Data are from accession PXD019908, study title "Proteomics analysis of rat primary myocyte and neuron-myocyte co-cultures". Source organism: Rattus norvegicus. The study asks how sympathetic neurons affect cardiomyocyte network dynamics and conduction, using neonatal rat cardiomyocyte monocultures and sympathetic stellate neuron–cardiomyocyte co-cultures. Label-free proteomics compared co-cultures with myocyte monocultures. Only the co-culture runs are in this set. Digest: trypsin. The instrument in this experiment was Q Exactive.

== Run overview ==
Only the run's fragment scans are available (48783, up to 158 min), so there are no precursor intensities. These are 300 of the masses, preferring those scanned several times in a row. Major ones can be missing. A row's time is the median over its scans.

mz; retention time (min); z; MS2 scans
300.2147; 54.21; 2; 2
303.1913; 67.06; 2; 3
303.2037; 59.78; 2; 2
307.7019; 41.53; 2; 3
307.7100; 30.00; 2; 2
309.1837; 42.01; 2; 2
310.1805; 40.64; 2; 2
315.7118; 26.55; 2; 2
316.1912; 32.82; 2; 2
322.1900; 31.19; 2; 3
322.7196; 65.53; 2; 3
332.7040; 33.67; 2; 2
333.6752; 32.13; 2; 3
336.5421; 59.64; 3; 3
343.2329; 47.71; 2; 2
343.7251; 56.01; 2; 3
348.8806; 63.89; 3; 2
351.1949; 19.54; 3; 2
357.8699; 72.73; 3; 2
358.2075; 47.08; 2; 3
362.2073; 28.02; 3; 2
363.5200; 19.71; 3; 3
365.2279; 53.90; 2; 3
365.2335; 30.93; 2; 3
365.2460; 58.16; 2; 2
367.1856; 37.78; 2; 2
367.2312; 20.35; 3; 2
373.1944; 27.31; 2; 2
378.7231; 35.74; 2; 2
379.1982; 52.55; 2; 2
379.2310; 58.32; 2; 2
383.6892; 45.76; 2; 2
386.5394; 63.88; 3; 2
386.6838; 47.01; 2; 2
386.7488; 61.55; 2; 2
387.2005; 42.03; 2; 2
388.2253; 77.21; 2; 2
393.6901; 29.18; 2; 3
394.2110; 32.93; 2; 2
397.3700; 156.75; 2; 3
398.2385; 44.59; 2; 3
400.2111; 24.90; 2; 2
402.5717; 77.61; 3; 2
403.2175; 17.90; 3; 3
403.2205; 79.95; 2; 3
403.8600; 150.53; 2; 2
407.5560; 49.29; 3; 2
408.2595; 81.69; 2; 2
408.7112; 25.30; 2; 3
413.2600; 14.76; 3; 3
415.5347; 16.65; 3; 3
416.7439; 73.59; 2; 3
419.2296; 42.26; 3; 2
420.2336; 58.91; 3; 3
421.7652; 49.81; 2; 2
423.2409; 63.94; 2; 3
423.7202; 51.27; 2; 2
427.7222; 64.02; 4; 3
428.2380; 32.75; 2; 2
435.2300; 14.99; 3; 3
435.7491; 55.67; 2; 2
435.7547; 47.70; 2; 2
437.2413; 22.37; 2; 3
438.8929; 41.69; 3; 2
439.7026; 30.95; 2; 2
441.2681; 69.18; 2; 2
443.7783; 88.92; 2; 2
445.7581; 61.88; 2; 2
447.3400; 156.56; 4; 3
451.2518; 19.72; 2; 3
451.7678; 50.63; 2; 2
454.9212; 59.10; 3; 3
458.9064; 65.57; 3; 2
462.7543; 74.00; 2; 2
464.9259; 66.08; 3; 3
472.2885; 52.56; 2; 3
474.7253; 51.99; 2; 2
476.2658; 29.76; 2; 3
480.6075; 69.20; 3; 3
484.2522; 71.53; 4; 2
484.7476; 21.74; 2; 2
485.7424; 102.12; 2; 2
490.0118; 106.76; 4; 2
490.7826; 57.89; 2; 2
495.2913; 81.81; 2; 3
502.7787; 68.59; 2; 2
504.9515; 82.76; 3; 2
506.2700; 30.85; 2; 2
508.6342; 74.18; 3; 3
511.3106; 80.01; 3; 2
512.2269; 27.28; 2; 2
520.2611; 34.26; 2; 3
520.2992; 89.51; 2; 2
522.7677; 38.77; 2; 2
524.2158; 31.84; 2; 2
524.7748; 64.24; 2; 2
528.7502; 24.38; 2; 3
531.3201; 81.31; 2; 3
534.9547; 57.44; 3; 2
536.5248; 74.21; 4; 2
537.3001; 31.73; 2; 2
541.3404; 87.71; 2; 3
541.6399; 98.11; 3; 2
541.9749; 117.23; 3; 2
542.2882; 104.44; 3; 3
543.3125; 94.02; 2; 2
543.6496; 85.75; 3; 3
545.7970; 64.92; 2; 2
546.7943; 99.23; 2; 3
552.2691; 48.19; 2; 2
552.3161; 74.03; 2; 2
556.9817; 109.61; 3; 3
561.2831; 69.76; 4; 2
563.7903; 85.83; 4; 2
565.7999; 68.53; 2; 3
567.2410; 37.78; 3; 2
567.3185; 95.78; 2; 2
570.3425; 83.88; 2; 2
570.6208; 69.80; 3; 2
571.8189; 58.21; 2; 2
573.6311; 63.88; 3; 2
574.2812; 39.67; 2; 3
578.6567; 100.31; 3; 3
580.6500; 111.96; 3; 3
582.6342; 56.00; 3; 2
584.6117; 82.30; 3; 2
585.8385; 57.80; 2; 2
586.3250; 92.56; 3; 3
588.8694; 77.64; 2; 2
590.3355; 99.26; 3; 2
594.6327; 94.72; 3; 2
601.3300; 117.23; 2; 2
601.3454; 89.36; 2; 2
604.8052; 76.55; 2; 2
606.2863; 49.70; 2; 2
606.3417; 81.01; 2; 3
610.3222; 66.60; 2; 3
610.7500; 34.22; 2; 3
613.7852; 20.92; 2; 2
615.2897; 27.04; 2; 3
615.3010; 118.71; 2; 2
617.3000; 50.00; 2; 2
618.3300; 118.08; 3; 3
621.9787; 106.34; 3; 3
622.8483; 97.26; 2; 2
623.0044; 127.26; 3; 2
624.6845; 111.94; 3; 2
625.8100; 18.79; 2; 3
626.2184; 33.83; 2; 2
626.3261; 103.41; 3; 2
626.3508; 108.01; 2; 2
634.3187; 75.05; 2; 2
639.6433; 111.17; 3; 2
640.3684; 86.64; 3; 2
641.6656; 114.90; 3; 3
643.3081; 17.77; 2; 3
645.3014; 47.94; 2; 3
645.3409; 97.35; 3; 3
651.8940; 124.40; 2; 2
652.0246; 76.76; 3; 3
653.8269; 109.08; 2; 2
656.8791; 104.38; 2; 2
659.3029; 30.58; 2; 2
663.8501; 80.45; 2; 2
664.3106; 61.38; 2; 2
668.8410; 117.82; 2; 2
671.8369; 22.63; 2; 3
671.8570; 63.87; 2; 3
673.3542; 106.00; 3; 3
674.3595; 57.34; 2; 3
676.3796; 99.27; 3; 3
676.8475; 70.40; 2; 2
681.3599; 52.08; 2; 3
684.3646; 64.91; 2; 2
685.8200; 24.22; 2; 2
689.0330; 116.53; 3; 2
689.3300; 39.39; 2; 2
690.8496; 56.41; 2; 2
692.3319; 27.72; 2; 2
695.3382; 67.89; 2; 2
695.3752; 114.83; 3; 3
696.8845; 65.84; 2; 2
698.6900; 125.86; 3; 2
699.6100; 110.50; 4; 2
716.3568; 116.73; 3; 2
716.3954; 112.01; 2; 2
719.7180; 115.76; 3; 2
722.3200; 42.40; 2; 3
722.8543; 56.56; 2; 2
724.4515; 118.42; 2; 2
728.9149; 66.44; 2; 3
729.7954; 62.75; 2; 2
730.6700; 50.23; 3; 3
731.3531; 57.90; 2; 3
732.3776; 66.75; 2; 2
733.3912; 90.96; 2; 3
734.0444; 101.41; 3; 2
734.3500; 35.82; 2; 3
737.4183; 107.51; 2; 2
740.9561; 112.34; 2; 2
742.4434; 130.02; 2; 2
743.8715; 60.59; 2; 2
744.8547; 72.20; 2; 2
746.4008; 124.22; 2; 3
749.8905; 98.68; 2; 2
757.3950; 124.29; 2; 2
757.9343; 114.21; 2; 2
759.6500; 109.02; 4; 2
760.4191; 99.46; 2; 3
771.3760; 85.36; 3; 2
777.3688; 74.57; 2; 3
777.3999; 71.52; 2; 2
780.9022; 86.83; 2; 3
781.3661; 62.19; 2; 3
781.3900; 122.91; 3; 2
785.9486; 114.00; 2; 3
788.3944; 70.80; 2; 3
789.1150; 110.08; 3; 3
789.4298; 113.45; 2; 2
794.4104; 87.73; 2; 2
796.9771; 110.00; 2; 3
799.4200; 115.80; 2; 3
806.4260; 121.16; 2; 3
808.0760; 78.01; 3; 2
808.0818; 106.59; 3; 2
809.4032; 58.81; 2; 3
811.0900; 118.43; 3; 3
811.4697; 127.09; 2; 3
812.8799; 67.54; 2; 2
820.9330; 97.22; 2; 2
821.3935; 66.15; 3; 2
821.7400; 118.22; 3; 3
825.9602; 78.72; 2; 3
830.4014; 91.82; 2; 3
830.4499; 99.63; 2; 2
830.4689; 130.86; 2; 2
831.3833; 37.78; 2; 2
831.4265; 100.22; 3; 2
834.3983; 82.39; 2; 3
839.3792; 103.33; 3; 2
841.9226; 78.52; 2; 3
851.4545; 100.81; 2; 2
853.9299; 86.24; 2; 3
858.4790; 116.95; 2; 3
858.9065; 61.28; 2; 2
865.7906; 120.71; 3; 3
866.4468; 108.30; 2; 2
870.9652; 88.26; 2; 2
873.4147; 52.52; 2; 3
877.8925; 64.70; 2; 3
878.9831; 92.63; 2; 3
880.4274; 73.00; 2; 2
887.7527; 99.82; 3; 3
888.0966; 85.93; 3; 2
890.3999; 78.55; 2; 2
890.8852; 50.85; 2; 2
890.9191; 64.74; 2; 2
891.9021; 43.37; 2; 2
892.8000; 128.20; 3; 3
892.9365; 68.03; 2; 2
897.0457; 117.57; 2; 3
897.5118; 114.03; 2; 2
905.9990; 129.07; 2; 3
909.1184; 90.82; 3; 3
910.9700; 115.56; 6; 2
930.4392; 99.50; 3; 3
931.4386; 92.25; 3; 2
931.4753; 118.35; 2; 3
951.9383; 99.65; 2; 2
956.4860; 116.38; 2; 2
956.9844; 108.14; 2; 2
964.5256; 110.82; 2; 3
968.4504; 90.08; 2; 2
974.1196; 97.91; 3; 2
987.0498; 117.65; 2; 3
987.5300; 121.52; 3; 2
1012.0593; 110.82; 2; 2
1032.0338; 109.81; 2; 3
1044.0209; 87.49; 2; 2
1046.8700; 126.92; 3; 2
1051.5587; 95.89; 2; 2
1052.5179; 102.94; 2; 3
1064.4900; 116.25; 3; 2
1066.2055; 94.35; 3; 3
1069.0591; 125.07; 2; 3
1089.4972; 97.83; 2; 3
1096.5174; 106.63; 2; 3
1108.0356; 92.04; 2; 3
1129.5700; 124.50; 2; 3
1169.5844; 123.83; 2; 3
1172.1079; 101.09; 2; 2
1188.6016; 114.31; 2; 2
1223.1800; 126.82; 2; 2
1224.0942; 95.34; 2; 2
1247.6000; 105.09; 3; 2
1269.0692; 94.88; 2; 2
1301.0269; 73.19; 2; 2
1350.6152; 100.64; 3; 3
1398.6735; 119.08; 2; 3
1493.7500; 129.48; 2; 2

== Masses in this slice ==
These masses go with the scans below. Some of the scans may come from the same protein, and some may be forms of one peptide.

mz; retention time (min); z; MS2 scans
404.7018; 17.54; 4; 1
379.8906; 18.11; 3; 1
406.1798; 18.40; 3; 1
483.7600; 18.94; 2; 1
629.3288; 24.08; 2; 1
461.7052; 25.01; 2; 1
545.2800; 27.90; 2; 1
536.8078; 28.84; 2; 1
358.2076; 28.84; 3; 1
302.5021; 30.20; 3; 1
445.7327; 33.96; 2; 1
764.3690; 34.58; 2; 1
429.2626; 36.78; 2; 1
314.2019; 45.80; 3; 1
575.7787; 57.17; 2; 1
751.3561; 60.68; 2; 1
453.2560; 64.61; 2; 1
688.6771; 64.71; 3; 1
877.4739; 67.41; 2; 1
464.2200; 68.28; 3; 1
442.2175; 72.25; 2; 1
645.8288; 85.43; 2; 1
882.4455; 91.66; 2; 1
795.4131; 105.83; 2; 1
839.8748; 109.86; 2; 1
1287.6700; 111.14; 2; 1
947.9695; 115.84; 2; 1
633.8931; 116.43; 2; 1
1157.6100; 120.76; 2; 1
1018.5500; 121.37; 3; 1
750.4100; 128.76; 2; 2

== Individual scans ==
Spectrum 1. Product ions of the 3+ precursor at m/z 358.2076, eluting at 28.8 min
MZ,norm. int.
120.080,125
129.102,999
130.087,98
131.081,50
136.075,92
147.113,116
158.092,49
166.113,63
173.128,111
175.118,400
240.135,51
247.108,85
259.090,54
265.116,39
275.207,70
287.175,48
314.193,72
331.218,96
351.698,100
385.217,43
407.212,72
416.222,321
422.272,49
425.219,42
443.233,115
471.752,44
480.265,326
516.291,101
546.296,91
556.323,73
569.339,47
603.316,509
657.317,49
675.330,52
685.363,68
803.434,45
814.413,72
Candidate peptides:
  LKEEIERR (90%)
Peaks accounted for:
175.12  y1
331.22  y2
166.11  y2++
287.18  y4++
351.70  y5++
416.22  y6++
480.27  y7++
158.09  y1-NH3
314.19  y2-NH3
443.23  y3-NH3
556.32  y4-NH3
685.36  y5-NH3
407.21  y6-H2O++
471.75  y7-NH3++

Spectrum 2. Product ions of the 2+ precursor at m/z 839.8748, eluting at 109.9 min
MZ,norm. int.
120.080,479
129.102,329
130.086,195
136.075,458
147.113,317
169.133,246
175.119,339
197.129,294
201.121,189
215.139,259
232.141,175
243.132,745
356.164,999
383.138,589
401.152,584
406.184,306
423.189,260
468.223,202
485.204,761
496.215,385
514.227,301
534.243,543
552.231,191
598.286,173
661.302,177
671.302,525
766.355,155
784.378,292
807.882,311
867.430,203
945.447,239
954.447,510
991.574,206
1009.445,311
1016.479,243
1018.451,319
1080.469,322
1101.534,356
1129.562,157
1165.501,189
Candidate peptides:
  C(pyrocam)LGSLFSM(ox)LHQAC(cam)R (70%)
Source protein: a variant or close relative of Cytoplasmic dynein 1 heavy chain 1 (Dync1h1, P38650), if the peptide is right
Peaks accounted for:
175.12  y1
406.18  y3
534.24  y4
671.30  y5
784.38  y6
1018.45  y8
401.15  b4
514.23  b5
661.30  b6
954.45  y8-CH4SO
383.14  b4-H2O
496.22  b5-H2O
120.08  immonium F

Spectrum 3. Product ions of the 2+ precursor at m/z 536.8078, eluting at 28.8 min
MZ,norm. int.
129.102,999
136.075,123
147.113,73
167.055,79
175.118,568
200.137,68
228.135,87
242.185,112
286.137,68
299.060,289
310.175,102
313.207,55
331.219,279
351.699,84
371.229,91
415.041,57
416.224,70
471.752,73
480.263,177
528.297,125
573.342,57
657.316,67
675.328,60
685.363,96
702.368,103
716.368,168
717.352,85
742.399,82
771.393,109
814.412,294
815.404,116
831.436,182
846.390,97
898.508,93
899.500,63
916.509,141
Same neutral mass as scan 1, at another charge and at about the same time. Recurring here: that scan's y1, y2, y5++, y6++ and y7++.
Candidate peptides:
  LKEEIERR (85%)
Peaks accounted for:
175.12  y1
331.22  y2
573.34  y4
351.70  y5++
831.44  y6
416.22  y6++
480.26  y7++
242.19  b2
371.23  b3
742.40  b6
898.51  b7
313.21  y2-H2O
685.36  y5-NH3
814.41  y6-NH3
471.75  y7-NH3++
528.30  p-NH3++

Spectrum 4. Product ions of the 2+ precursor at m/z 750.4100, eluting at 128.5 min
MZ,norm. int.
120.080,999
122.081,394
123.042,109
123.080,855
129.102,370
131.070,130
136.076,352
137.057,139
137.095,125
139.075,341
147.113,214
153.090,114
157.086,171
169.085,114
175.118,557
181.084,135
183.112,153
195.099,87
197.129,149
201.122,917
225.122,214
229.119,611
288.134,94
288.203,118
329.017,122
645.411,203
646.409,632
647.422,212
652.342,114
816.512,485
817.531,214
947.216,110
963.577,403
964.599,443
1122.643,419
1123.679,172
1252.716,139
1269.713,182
Candidate peptides: no reliable match

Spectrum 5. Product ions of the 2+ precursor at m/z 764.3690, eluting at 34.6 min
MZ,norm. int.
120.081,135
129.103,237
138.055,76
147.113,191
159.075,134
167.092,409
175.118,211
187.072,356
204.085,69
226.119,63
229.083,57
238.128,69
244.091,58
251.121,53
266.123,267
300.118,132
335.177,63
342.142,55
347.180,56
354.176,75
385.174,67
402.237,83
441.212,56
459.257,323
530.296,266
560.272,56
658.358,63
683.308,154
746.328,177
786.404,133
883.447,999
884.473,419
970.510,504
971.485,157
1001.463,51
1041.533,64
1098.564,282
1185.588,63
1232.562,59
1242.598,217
Candidate peptides:
  GEVGSGASPGAQAGPSAK (99%)
Source protein: Ubiquitin carboxyl-terminal hydrolase 19 (Usp19, Q6J1Y9)
Peaks accounted for:
147.11  y1
402.24  y4
459.26  y5
530.30  y6
658.36  y7
786.40  y9
883.45  y10
970.51  y11
1041.53  y12
1098.56  y13
1185.59  y14
1242.60  y15
187.07  b2
129.10  y1-H2O
159.08  a2
226.12  int PGA
354.18  int PGAQ

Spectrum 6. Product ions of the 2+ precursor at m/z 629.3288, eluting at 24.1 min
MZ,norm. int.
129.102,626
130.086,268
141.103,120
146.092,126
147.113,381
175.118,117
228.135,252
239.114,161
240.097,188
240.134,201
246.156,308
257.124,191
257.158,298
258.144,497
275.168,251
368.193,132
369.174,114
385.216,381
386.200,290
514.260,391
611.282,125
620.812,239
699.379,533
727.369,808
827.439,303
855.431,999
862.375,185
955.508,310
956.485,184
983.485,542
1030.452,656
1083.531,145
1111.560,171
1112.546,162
Candidate peptides:
  RVEENVQQQK (99%)
Source protein: Desmoplakin (Dsp, F1LMV6)
Peaks accounted for:
147.11  y1
275.17  y2
385.22  b3
514.26  b4
727.37  b6
855.43  b7
983.49  b8
1111.56  b9
129.10  y1-H2O
130.09  y1-NH3
257.16  y2-H2O
258.14  y2-NH3
386.20  y3-NH3
1083.53  y9-H2O
368.19  b3-NH3
611.28  b5-NH3
699.38  a6
827.44  a7
620.81  p-NH3++
228.14  int VQ
257.12  int QQ

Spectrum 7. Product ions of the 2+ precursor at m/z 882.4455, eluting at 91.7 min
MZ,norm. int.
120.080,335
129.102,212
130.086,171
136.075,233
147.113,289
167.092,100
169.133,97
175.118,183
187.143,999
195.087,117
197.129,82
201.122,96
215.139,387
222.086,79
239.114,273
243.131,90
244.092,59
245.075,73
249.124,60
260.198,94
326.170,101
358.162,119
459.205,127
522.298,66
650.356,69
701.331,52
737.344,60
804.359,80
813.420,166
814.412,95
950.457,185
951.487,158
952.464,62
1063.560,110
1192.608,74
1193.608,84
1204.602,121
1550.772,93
Candidate peptides:
  TIEDLELHYQDFIK (99%)
Source protein: Desmoplakin (Dsp, F1LMV6)
Peaks accounted for:
147.11  y1
260.20  y2
522.30  y4
650.36  y5
813.42  y6
950.46  y7
1063.56  y8
1192.61  y9
215.14  b2
459.21  b4
701.33  b6
814.41  b7
951.49  b8
129.10  y1-H2O
130.09  y1-NH3
197.13  b2-H2O
326.17  b3-H2O
187.14  a2
244.09  int QD
358.16  int IED
120.08  immonium F
136.08  immonium Y
1193.61  y9 isotope

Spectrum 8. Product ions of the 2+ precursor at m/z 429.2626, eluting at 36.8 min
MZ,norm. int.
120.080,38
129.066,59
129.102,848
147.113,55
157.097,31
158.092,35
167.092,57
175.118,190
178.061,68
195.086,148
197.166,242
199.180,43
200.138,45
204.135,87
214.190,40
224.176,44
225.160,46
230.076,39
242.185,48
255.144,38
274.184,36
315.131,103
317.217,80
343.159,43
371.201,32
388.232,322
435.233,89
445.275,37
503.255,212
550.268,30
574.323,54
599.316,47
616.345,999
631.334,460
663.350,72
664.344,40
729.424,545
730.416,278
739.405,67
Candidate peptides:
  KIIDNVR (99%)
Source protein: Cytoplasmic dynein 1 heavy chain 1 (Dync1h1, P38650)
Peaks accounted for:
175.12  y1
274.18  y2
388.23  y3
503.26  y4
616.35  y5
729.42  y6
242.19  b2
158.09  y1-NH3
371.20  y3-NH3
599.32  y5-NH3
224.18  b2-H2O
225.16  b2-NH3
214.19  a2
230.08  int DN
343.16  int IDN

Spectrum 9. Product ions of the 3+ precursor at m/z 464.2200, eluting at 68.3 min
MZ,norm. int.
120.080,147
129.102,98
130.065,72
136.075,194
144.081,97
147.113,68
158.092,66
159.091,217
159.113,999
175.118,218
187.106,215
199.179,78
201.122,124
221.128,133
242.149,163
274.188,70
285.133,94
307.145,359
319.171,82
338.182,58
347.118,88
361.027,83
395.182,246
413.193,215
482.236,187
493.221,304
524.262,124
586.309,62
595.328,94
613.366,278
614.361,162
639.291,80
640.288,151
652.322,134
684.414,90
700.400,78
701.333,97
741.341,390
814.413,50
Candidate peptides:
  KKPYSM(ox)DPDHR via the M+1 peak (45%)
  KKP(ox)YSMDPDHR via the M+1 peak (5%)
The peaks do not settle the modification site.
Source protein: AP-3 complex subunit beta (Ap3b1, A0ABK0LIE5), if the peptide is right
Peaks accounted for, taking the likeliest candidate:
175.12  y1
524.26  y4
639.29  y5
129.10  b2++
482.24  b8++
158.09  y1-NH3
136.08  immonium Y

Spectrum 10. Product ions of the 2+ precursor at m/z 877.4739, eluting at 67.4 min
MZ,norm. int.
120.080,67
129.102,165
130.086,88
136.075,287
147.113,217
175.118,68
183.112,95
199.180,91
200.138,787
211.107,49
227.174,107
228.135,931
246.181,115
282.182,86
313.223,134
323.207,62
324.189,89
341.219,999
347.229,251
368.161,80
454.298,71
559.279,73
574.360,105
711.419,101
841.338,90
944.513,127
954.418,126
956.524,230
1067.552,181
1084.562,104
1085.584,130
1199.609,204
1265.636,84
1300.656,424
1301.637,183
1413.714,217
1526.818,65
Candidate peptides:
  NLLLTDQGSTHNITVK (99%)
Source protein: Desmoplakin (Dsp, F1LMV6)
Peaks accounted for:
147.11  y1
246.18  y2
347.23  y3
574.36  y5
711.42  y6
956.52  y9
1084.56  y10
1199.61  y11
1300.66  y12
1413.71  y13
1526.82  y14
228.14  b2
341.22  b3
454.30  b4
129.10  y1-H2O
130.09  y1-NH3
1067.55  y10-NH3
211.11  b2-NH3
323.21  b3-H2O
324.19  b3-NH3
200.14  a2
313.22  a3
199.18  int LL-CO
227.17  int LL

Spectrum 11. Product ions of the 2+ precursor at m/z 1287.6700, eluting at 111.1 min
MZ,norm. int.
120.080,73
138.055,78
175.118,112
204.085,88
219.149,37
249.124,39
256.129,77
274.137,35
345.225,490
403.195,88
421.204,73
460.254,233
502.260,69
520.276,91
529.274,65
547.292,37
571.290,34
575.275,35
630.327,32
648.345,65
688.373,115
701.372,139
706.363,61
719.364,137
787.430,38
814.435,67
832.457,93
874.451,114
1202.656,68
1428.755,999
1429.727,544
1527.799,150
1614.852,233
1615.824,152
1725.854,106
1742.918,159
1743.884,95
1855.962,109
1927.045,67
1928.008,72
Candidate peptides:
  YVAQLSGIQTQ(-nh3)ISSLEEQLSQIR (30%)
Source protein: Keratin, type I cytoskeletal 24 (Krt24, Q6IFX1) (or a close relative), if the peptide is right
Peaks accounted for:
175.12  y1
1202.66  y10
1614.85  y14
1742.92  y15
1855.96  y16
719.36  b7
832.46  b8
1725.85  y15-NH3
701.37  b7-H2O
814.44  b8-H2O

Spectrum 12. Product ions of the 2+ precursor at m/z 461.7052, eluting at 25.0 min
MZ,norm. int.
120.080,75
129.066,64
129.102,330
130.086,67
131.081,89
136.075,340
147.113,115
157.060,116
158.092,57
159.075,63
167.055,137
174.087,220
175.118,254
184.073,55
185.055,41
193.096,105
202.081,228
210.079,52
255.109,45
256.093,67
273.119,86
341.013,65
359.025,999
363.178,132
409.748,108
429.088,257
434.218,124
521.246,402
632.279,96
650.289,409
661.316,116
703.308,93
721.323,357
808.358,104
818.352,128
Candidate peptides:
  NSAESAGMR (99%)
Source protein: Xaa-Pro aminopeptidase 1 (Xpnpep1, O54975)
Peaks accounted for:
175.12  y1
363.18  y3
434.22  y4
521.25  y5
650.29  y6
721.32  y7
808.36  y8
202.08  b2
273.12  b3
158.09  y1-NH3
632.28  y6-H2O
703.31  y7-H2O
184.07  b2-H2O
185.06  b2-NH3
255.11  b3-H2O
256.09  b3-NH3
174.09  a2
129.07  int AG
131.08  int SA-CO
159.08  int SA

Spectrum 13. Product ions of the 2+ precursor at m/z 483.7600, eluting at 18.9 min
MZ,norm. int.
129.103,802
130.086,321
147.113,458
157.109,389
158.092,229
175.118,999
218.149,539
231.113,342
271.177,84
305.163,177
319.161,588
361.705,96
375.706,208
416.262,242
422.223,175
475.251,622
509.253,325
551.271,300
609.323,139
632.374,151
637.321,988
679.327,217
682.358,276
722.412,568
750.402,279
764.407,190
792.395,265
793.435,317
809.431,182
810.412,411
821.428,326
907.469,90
Candidate peptides:
  RQHEQLR (90%)
Source protein: Cytoplasmic dynein 1 heavy chain 1 (Dync1h1, P38650)
Peaks accounted for:
175.12  y1
416.26  y3
682.36  y5
810.41  y6
422.22  b3
551.27  b4
679.33  b5
157.11  y1-H2O
158.09  y1-NH3
271.18  y2-NH3
475.25  p-NH3++

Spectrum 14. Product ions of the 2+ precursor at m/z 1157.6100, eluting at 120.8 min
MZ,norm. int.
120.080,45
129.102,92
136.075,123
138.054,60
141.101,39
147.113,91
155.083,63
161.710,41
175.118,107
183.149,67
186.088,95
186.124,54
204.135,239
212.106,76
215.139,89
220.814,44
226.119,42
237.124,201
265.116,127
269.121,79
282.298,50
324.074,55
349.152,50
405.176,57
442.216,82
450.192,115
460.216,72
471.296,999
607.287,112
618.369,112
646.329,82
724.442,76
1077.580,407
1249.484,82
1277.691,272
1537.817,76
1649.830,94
Candidate peptides:
  TYGQTLLC(cam)VSLPFSQFPGIGK via the M+1 peak (90%)
Source protein: Deoxyribonuclease-2-alpha (Dnase2, Q9QZK8)
Peaks accounted for:
147.11  y1
204.14  y2
471.30  y5
618.37  y6
1077.58  y10
1277.69  y12
265.12  b2
450.19  b4
129.10  y1-H2O
186.12  y2-H2O
646.33  b6-H2O
237.12  a2
155.08  int PG
186.09  int GQ
215.14  int TL
349.15  int YGQ
607.29  int PFSQF
120.08  immonium F
136.08  immonium Y

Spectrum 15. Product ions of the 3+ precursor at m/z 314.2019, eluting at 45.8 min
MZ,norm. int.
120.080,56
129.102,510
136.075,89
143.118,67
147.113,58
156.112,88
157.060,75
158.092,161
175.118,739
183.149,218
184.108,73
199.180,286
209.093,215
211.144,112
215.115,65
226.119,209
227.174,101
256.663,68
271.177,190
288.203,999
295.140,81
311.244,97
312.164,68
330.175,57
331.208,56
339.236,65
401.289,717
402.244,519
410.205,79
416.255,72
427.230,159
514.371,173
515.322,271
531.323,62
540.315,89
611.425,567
Candidate peptides:
  SNKPIILR (99%)
Source protein: Desmoplakin (Dsp, F1LMV6)
Peaks accounted for:
175.12  y1
288.20  y2
401.29  y3
514.37  y4
611.43  y5
330.18  b3
427.23  b4
540.32  b5
158.09  y1-NH3
271.18  y2-NH3
312.16  b3-H2O
410.21  b4-NH3
183.15  int PI-CO
199.18  int II-CO
211.14  int PI
227.17  int II
339.24  int KPI

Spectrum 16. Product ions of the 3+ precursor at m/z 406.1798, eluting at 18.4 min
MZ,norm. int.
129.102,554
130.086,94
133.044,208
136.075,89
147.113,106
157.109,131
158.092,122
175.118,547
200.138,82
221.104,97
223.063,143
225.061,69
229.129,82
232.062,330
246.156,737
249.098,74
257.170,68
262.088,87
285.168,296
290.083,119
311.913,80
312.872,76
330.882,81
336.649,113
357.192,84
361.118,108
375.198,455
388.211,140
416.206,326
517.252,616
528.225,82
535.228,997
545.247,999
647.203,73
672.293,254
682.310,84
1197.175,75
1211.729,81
Candidate peptides:
  RQMEHC(cam)EAR (99%)
Source protein: Desmoplakin (Dsp, F1LMV6)
Peaks accounted for:
175.12  y1
246.16  y2
375.20  y3
535.23  y4
672.29  y5
336.65  y5++
285.17  b2
416.21  b3
545.25  b4
682.31  b5
157.11  y1-H2O
158.09  y1-NH3
229.13  y2-NH3
357.19  y3-H2O
528.23  b4-NH3
257.17  a2
388.21  a3
517.25  a4
262.09  int C(cam)E-CO
290.08  int C(cam)E
361.12  int C(cam)EA
133.04  immonium C(cam)

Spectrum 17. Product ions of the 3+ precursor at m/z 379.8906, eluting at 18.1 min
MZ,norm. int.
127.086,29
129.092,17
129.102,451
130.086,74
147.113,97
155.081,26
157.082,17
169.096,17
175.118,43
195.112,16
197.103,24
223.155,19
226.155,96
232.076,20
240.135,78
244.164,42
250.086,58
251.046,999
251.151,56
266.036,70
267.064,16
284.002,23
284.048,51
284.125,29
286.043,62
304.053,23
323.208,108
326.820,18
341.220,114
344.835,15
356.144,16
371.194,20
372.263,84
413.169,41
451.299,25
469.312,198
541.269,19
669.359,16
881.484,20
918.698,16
Candidate peptides:
  KKGPEEKPPK (95%)
Source protein: PC4 and SFRS1-interacting protein (Psip1, Q812D1)
Peaks accounted for:
147.11  y1
244.16  y2
341.22  y3
469.31  y4
881.48  y8
129.10  b2++
669.36  b6
130.09  y1-NH3
226.16  y2-H2O
323.21  y3-H2O
284.13  int GPE
356.14  int PEE
413.17  int GPEE

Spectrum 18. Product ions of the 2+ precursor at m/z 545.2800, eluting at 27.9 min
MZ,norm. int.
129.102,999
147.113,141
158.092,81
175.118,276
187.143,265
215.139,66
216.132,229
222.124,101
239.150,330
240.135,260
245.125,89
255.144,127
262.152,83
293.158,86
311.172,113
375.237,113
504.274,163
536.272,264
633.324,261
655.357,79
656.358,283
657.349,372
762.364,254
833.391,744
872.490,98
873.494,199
Candidate peptides:
  QKAEEELSR (99%)
Source protein: Desmoplakin (Dsp, F1LMV6)
Peaks accounted for:
175.12  y1
262.15  y2
375.24  y3
504.27  y4
633.32  y5
762.36  y6
833.39  y7
158.09  y1-NH3
245.13  y2-NH3
239.15  b2-H2O
240.14  b2-NH3
311.17  b3-NH3
536.27  p-H2O++

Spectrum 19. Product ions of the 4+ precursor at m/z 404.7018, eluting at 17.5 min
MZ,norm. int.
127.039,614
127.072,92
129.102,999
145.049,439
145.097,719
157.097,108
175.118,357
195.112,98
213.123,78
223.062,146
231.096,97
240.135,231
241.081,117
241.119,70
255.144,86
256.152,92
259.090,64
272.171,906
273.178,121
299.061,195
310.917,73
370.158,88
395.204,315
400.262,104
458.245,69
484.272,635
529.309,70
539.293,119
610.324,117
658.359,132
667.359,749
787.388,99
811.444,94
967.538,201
Candidate peptides:
  KEEEGQKEEEKPR (99%)
Source protein: PC4 and SFRS1-interacting protein (Psip1, Q812D1)
Peaks accounted for:
175.12  y1
272.17  y2
400.26  y3
529.31  y4
658.36  y5
787.39  y6
458.25  y7++
255.14  y2-NH3
256.15  y4-H2O++
240.14  b2-H2O
241.12  b2-NH3
370.16  b3-NH3

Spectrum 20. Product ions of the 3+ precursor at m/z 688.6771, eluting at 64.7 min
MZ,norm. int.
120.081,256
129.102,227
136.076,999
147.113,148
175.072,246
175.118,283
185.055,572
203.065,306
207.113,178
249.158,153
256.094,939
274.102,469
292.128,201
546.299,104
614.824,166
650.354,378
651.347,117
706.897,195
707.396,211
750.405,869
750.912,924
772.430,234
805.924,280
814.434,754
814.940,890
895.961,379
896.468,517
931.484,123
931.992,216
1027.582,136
Candidate peptides:
  DSAYQSIAHYRPISNVSR (99%)
Source protein: a variant or close relative of Emerin (Emd, Q63190)
Peaks accounted for:
175.12  y1
772.43  y7
546.30  y9++
614.82  y10++
750.41  y13++
814.43  y14++
895.96  y15++
931.48  y16++
203.07  b2
274.10  b3
805.92  y14-NH3++
185.06  b2-H2O
256.09  b3-H2O
175.07  a2
292.13  int YQ
136.08  immonium Y
750.91  y13++ isotope
814.94  y14++ isotope
896.47  y15++ isotope
931.99  y16++ isotope

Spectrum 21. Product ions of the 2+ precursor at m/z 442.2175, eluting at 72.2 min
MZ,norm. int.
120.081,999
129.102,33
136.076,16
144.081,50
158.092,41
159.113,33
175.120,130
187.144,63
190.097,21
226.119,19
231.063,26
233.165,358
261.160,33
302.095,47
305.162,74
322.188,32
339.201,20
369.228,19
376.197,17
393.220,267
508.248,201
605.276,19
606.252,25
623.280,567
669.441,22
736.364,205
Candidate peptides:
  FLDDAFR (99%)
Source protein: Cytoplasmic dynein 1 heavy chain 1 (Dync1h1, P38650)
Peaks accounted for:
175.12  y1
322.19  y2
393.22  y3
508.25  y4
623.28  y5
736.36  y6
261.16  b2
158.09  y1-NH3
305.16  y2-NH3
376.20  y3-NH3
605.28  y5-H2O
606.25  y5-NH3
233.17  a2
231.06  int DD
120.08  immonium F

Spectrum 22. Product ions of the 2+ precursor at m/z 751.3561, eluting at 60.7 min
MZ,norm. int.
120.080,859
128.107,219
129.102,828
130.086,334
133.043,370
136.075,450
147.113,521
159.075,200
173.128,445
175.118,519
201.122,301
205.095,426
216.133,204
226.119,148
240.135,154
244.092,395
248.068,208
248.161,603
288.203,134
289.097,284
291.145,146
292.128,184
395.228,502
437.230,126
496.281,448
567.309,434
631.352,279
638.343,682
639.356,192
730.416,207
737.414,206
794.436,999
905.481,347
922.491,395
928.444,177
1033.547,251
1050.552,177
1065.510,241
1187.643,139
Candidate peptides:
  FGSC(cam)QQGVAATFTK (99%)
Source protein: Integrin subunit alpha 6 (Itga6, A0ABK0LL92)
Peaks accounted for:
147.11  y1
248.16  y2
395.23  y3
496.28  y4
567.31  y5
638.34  y6
737.41  y7
794.44  y8
922.49  y9
1050.55  y10
205.10  b2
292.13  b3
129.10  y1-H2O
130.09  y1-NH3
905.48  y9-NH3
1033.55  y10-NH3
248.07  int SC(cam)
289.10  int C(cam)Q
120.08  immonium F
133.04  immonium C(cam)

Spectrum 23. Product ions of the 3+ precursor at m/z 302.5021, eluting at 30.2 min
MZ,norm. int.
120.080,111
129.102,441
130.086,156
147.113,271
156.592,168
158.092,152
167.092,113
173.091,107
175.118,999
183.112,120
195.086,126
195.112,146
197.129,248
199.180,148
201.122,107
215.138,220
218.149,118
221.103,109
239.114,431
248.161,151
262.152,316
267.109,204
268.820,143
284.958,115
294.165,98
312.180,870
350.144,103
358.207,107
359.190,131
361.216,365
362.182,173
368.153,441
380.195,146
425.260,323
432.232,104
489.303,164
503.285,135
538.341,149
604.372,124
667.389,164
Candidate peptides:
  THELLHR (99%)
Source protein: AP-3 complex subunit beta (Ap3b1, A0ABK0LIE5)
Peaks accounted for:
175.12  y1
312.18  y2
156.59  y2++
425.26  y3
538.34  y4
667.39  y5
268.82  y6+++
239.11  b2
368.15  b3
158.09  y1-NH3
294.17  y2-H2O
221.10  b2-H2O
350.14  b3-H2O
267.11  int HE
362.18  int HEL-H2O
380.20  int HEL

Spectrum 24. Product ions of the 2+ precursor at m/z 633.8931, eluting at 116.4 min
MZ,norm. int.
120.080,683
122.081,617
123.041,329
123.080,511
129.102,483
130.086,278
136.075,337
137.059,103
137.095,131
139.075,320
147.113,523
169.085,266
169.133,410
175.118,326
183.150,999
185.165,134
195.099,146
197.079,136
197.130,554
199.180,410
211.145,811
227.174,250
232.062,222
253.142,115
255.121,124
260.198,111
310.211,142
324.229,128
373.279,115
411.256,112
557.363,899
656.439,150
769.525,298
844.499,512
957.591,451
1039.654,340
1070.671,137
Candidate peptides:
  VPLLTWPSLLK (99%)
Source protein: Ubiquitin carboxyl-terminal hydrolase 19 (Usp19, Q6J1Y9)
Peaks accounted for:
147.11  y1
260.20  y2
373.28  y3
557.36  y5
844.50  y7
957.59  y8
1070.67  y9
197.13  b2
310.21  b3
129.10  y1-H2O
130.09  y1-NH3
169.13  a2
324.23  int PLL

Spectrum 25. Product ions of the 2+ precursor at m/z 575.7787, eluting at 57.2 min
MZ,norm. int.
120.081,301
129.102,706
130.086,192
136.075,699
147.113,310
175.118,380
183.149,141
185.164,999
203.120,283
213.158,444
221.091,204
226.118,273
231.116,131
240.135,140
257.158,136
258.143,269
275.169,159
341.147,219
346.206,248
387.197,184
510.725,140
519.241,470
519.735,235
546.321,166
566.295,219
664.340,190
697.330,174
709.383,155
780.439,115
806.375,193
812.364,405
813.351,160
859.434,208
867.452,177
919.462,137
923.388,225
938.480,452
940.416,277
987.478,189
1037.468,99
Candidate peptides:
  LPQDMSGFQK (99%)
Source protein: Complement component receptor 1-like protein (Cr1l, Q63135)
Peaks accounted for:
147.11  y1
275.17  y2
566.30  y5
697.33  y6
812.36  y7
940.42  y8
1037.47  y9
519.24  y9++
129.10  y1-H2O
130.09  y1-NH3
257.16  y2-H2O
258.14  y2-NH3
923.39  y8-NH3
510.73  y9-NH3++
183.15  a2
341.15  int PQD
120.08  immonium F

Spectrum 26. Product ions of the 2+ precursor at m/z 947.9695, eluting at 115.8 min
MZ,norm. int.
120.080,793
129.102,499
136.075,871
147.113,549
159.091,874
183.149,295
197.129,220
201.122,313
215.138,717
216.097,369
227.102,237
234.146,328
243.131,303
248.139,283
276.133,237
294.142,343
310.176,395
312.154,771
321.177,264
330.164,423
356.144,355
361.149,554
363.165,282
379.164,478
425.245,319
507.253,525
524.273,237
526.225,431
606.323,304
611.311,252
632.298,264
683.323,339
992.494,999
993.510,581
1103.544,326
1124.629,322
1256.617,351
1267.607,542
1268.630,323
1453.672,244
Candidate peptides: none found

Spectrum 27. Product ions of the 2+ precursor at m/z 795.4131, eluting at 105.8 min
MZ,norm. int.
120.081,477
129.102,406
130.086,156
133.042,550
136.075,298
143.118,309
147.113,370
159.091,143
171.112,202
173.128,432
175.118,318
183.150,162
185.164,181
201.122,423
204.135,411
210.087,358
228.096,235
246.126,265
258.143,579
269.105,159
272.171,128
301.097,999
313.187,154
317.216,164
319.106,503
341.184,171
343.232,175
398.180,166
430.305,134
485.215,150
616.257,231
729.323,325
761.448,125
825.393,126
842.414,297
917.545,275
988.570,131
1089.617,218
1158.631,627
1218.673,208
Candidate peptides:
  ASC(cam)LPWNSMILIGK (99%)
Source protein: Tissue-type plasminogen activator (Plat, P19637)
Peaks accounted for:
147.11  y1
204.14  y2
317.22  y3
430.31  y4
761.45  y7
1158.63  y10
319.11  b3
129.10  y1-H2O
130.09  y1-NH3
301.10  b3-H2O
398.18  int PWN
485.22  int PWNS
616.26  int PWNSM
133.04  immonium C(cam)
159.09  immonium W

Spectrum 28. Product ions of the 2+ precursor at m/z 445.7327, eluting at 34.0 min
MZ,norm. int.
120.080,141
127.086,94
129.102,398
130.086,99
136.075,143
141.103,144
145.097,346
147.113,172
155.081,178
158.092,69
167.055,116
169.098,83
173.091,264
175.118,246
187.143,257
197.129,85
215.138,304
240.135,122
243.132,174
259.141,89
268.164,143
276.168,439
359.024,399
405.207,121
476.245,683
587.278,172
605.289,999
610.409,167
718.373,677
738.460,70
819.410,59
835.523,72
Candidate peptides:
  ATLEAETR (99%)
Source protein: Desmoplakin (Dsp, F1LMV6)
Peaks accounted for:
175.12  y1
276.17  y2
405.21  y3
476.25  y4
605.29  y5
718.37  y6
819.41  y7
173.09  b2
158.09  y1-NH3
259.14  y2-NH3
587.28  y5-H2O
155.08  b2-H2O
268.16  b3-H2O
145.10  a2
187.14  int TL-CO
197.13  int TL-H2O
215.14  int TL
243.13  int LE

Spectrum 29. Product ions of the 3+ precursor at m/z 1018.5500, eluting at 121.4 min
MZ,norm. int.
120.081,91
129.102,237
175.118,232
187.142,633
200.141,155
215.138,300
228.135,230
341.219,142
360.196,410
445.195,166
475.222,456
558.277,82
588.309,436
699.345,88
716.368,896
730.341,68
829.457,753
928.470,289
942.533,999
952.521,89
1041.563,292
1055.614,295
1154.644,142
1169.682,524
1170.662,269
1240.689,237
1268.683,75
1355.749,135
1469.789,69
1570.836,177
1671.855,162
Candidate peptides: unknown

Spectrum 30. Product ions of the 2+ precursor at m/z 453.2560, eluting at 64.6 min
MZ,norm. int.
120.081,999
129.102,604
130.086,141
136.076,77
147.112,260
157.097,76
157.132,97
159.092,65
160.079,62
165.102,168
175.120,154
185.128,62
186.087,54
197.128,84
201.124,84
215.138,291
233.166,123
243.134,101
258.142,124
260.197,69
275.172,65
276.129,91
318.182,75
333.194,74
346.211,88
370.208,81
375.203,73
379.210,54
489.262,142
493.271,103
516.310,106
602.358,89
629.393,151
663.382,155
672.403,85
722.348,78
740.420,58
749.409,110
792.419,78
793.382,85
Candidate peptides:
  IEFLQQK (45%)
  LEGIFAQK (45%)
The fragments do not clearly separate these candidates.
Peaks accounted for, taking the likeliest candidate:
147.11  y1
275.17  y2
516.31  y4
663.38  y5
792.42  y6
243.13  b2
129.10  y1-H2O
130.09  y1-NH3
258.14  y2-NH3
215.14  a2
370.21  int LQQ
120.08  immonium F

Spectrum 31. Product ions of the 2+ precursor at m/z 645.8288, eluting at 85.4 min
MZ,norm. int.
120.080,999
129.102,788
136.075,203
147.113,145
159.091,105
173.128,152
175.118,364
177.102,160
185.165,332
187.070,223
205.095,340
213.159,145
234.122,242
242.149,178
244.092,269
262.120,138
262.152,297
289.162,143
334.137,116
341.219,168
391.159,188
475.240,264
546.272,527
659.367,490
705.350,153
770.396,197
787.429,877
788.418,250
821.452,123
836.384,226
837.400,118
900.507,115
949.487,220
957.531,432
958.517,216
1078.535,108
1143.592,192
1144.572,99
Candidate peptides:
  FGEGIQLAWNR (99%)
Source protein: Desmoplakin (Dsp, F1LMV6)
Peaks accounted for:
175.12  y1
289.16  y2
475.24  y3
546.27  y4
659.37  y5
787.43  y6
900.51  y7
957.53  y8
1143.59  y10
205.10  b2
334.14  b3
391.16  b4
770.40  y6-NH3
177.10  a2
187.07  int GE
242.15  int IQ
244.09  int GEG
120.08  immonium F
159.09  immonium W

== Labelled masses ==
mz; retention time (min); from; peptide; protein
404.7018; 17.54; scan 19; KEEEGQKEEEKPR; Psip1
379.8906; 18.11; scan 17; KKGPEEKPPK; Psip1
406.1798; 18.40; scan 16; RQMEHC(cam)EAR; Dsp
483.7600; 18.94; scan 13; RQHEQLR; Dync1h1
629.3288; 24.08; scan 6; RVEENVQQQK; Dsp
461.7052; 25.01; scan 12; NSAESAGMR; Xpnpep1
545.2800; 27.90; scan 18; QKAEEELSR; Dsp
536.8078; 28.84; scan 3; LKEEIERR; -
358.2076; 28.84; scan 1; LKEEIERR; -
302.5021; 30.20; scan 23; THELLHR; Ap3b1
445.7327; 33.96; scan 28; ATLEAETR; Dsp
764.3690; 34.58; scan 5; GEVGSGASPGAQAGPSAK; Usp19
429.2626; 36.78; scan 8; KIIDNVR; Dync1h1
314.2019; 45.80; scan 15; SNKPIILR; Dsp
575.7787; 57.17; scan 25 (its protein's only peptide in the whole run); LPQDMSGFQK; Cr1l (rests on one peptide)
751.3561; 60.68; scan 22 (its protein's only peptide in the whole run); FGSC(cam)QQGVAATFTK; Itga6 (rests on one peptide)
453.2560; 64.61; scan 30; IEFLQQK (only a guess); -
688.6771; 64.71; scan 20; DSAYQSIAHYRPISNVSR; a variant or close relative of Emd
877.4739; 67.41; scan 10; NLLLTDQGSTHNITVK; Dsp
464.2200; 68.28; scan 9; KKPYSM(ox)DPDHR via the M+1 peak (only a guess); Ap3b1, if the peptide is right
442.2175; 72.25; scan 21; FLDDAFR; Dync1h1
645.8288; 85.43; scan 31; FGEGIQLAWNR; Dsp
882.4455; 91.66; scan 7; TIEDLELHYQDFIK; Dsp
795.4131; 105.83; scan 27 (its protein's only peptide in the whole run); ASC(cam)LPWNSMILIGK; Plat (rests on one peptide)
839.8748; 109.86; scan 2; C(pyrocam)LGSLFSM(ox)LHQAC(cam)R (uncertain); a variant or close relative of Dync1h1, if the peptide is right
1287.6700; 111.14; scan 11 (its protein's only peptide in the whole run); YVAQLSGIQTQ(-nh3)ISSLEEQLSQIR (only a guess); Krt24 (or a close relative), if the peptide is right (rests on one peptide)
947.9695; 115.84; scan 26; unlabelled; -
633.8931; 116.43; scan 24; VPLLTWPSLLK; Usp19
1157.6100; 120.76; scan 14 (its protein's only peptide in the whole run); TYGQTLLC(cam)VSLPFSQFPGIGK via the M+1 peak; Dnase2 (rests on one peptide)
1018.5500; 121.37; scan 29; unlabelled; -
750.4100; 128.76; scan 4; unlabelled; -

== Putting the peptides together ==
- Scans 5 and 24: 2 peptides of Ubiquitin carboxyl-terminal hydrolase 19 (Usp19, Q6J1Y9). These scans cover residues 131-141 and 190-207 of its 1357 residues.
- Scans 6, 7, 10, 15, 16, 18, 28 and 31: 8 peptides of Desmoplakin (Dsp, F1LMV6). These scans cover residues 104-114, 464-471, 586-599, 684-692, 697-712, 1432-1441, 1578-1586 and 1848-1855 of its 2877 residues.
- Scans 8, 13 and 21: 3 peptides of Cytoplasmic dynein 1 heavy chain 1 (Dync1h1, P38650). These scans cover residues 469-475, 2284-2290 and 3612-3618 of its 4644 residues. Scan 2 may belong here too.
- Scans 17 and 19: 2 peptides of PC4 and SFRS1-interacting protein (Psip1, Q812D1). These scans cover residues 218-227 and 232-244 of its 528 residues.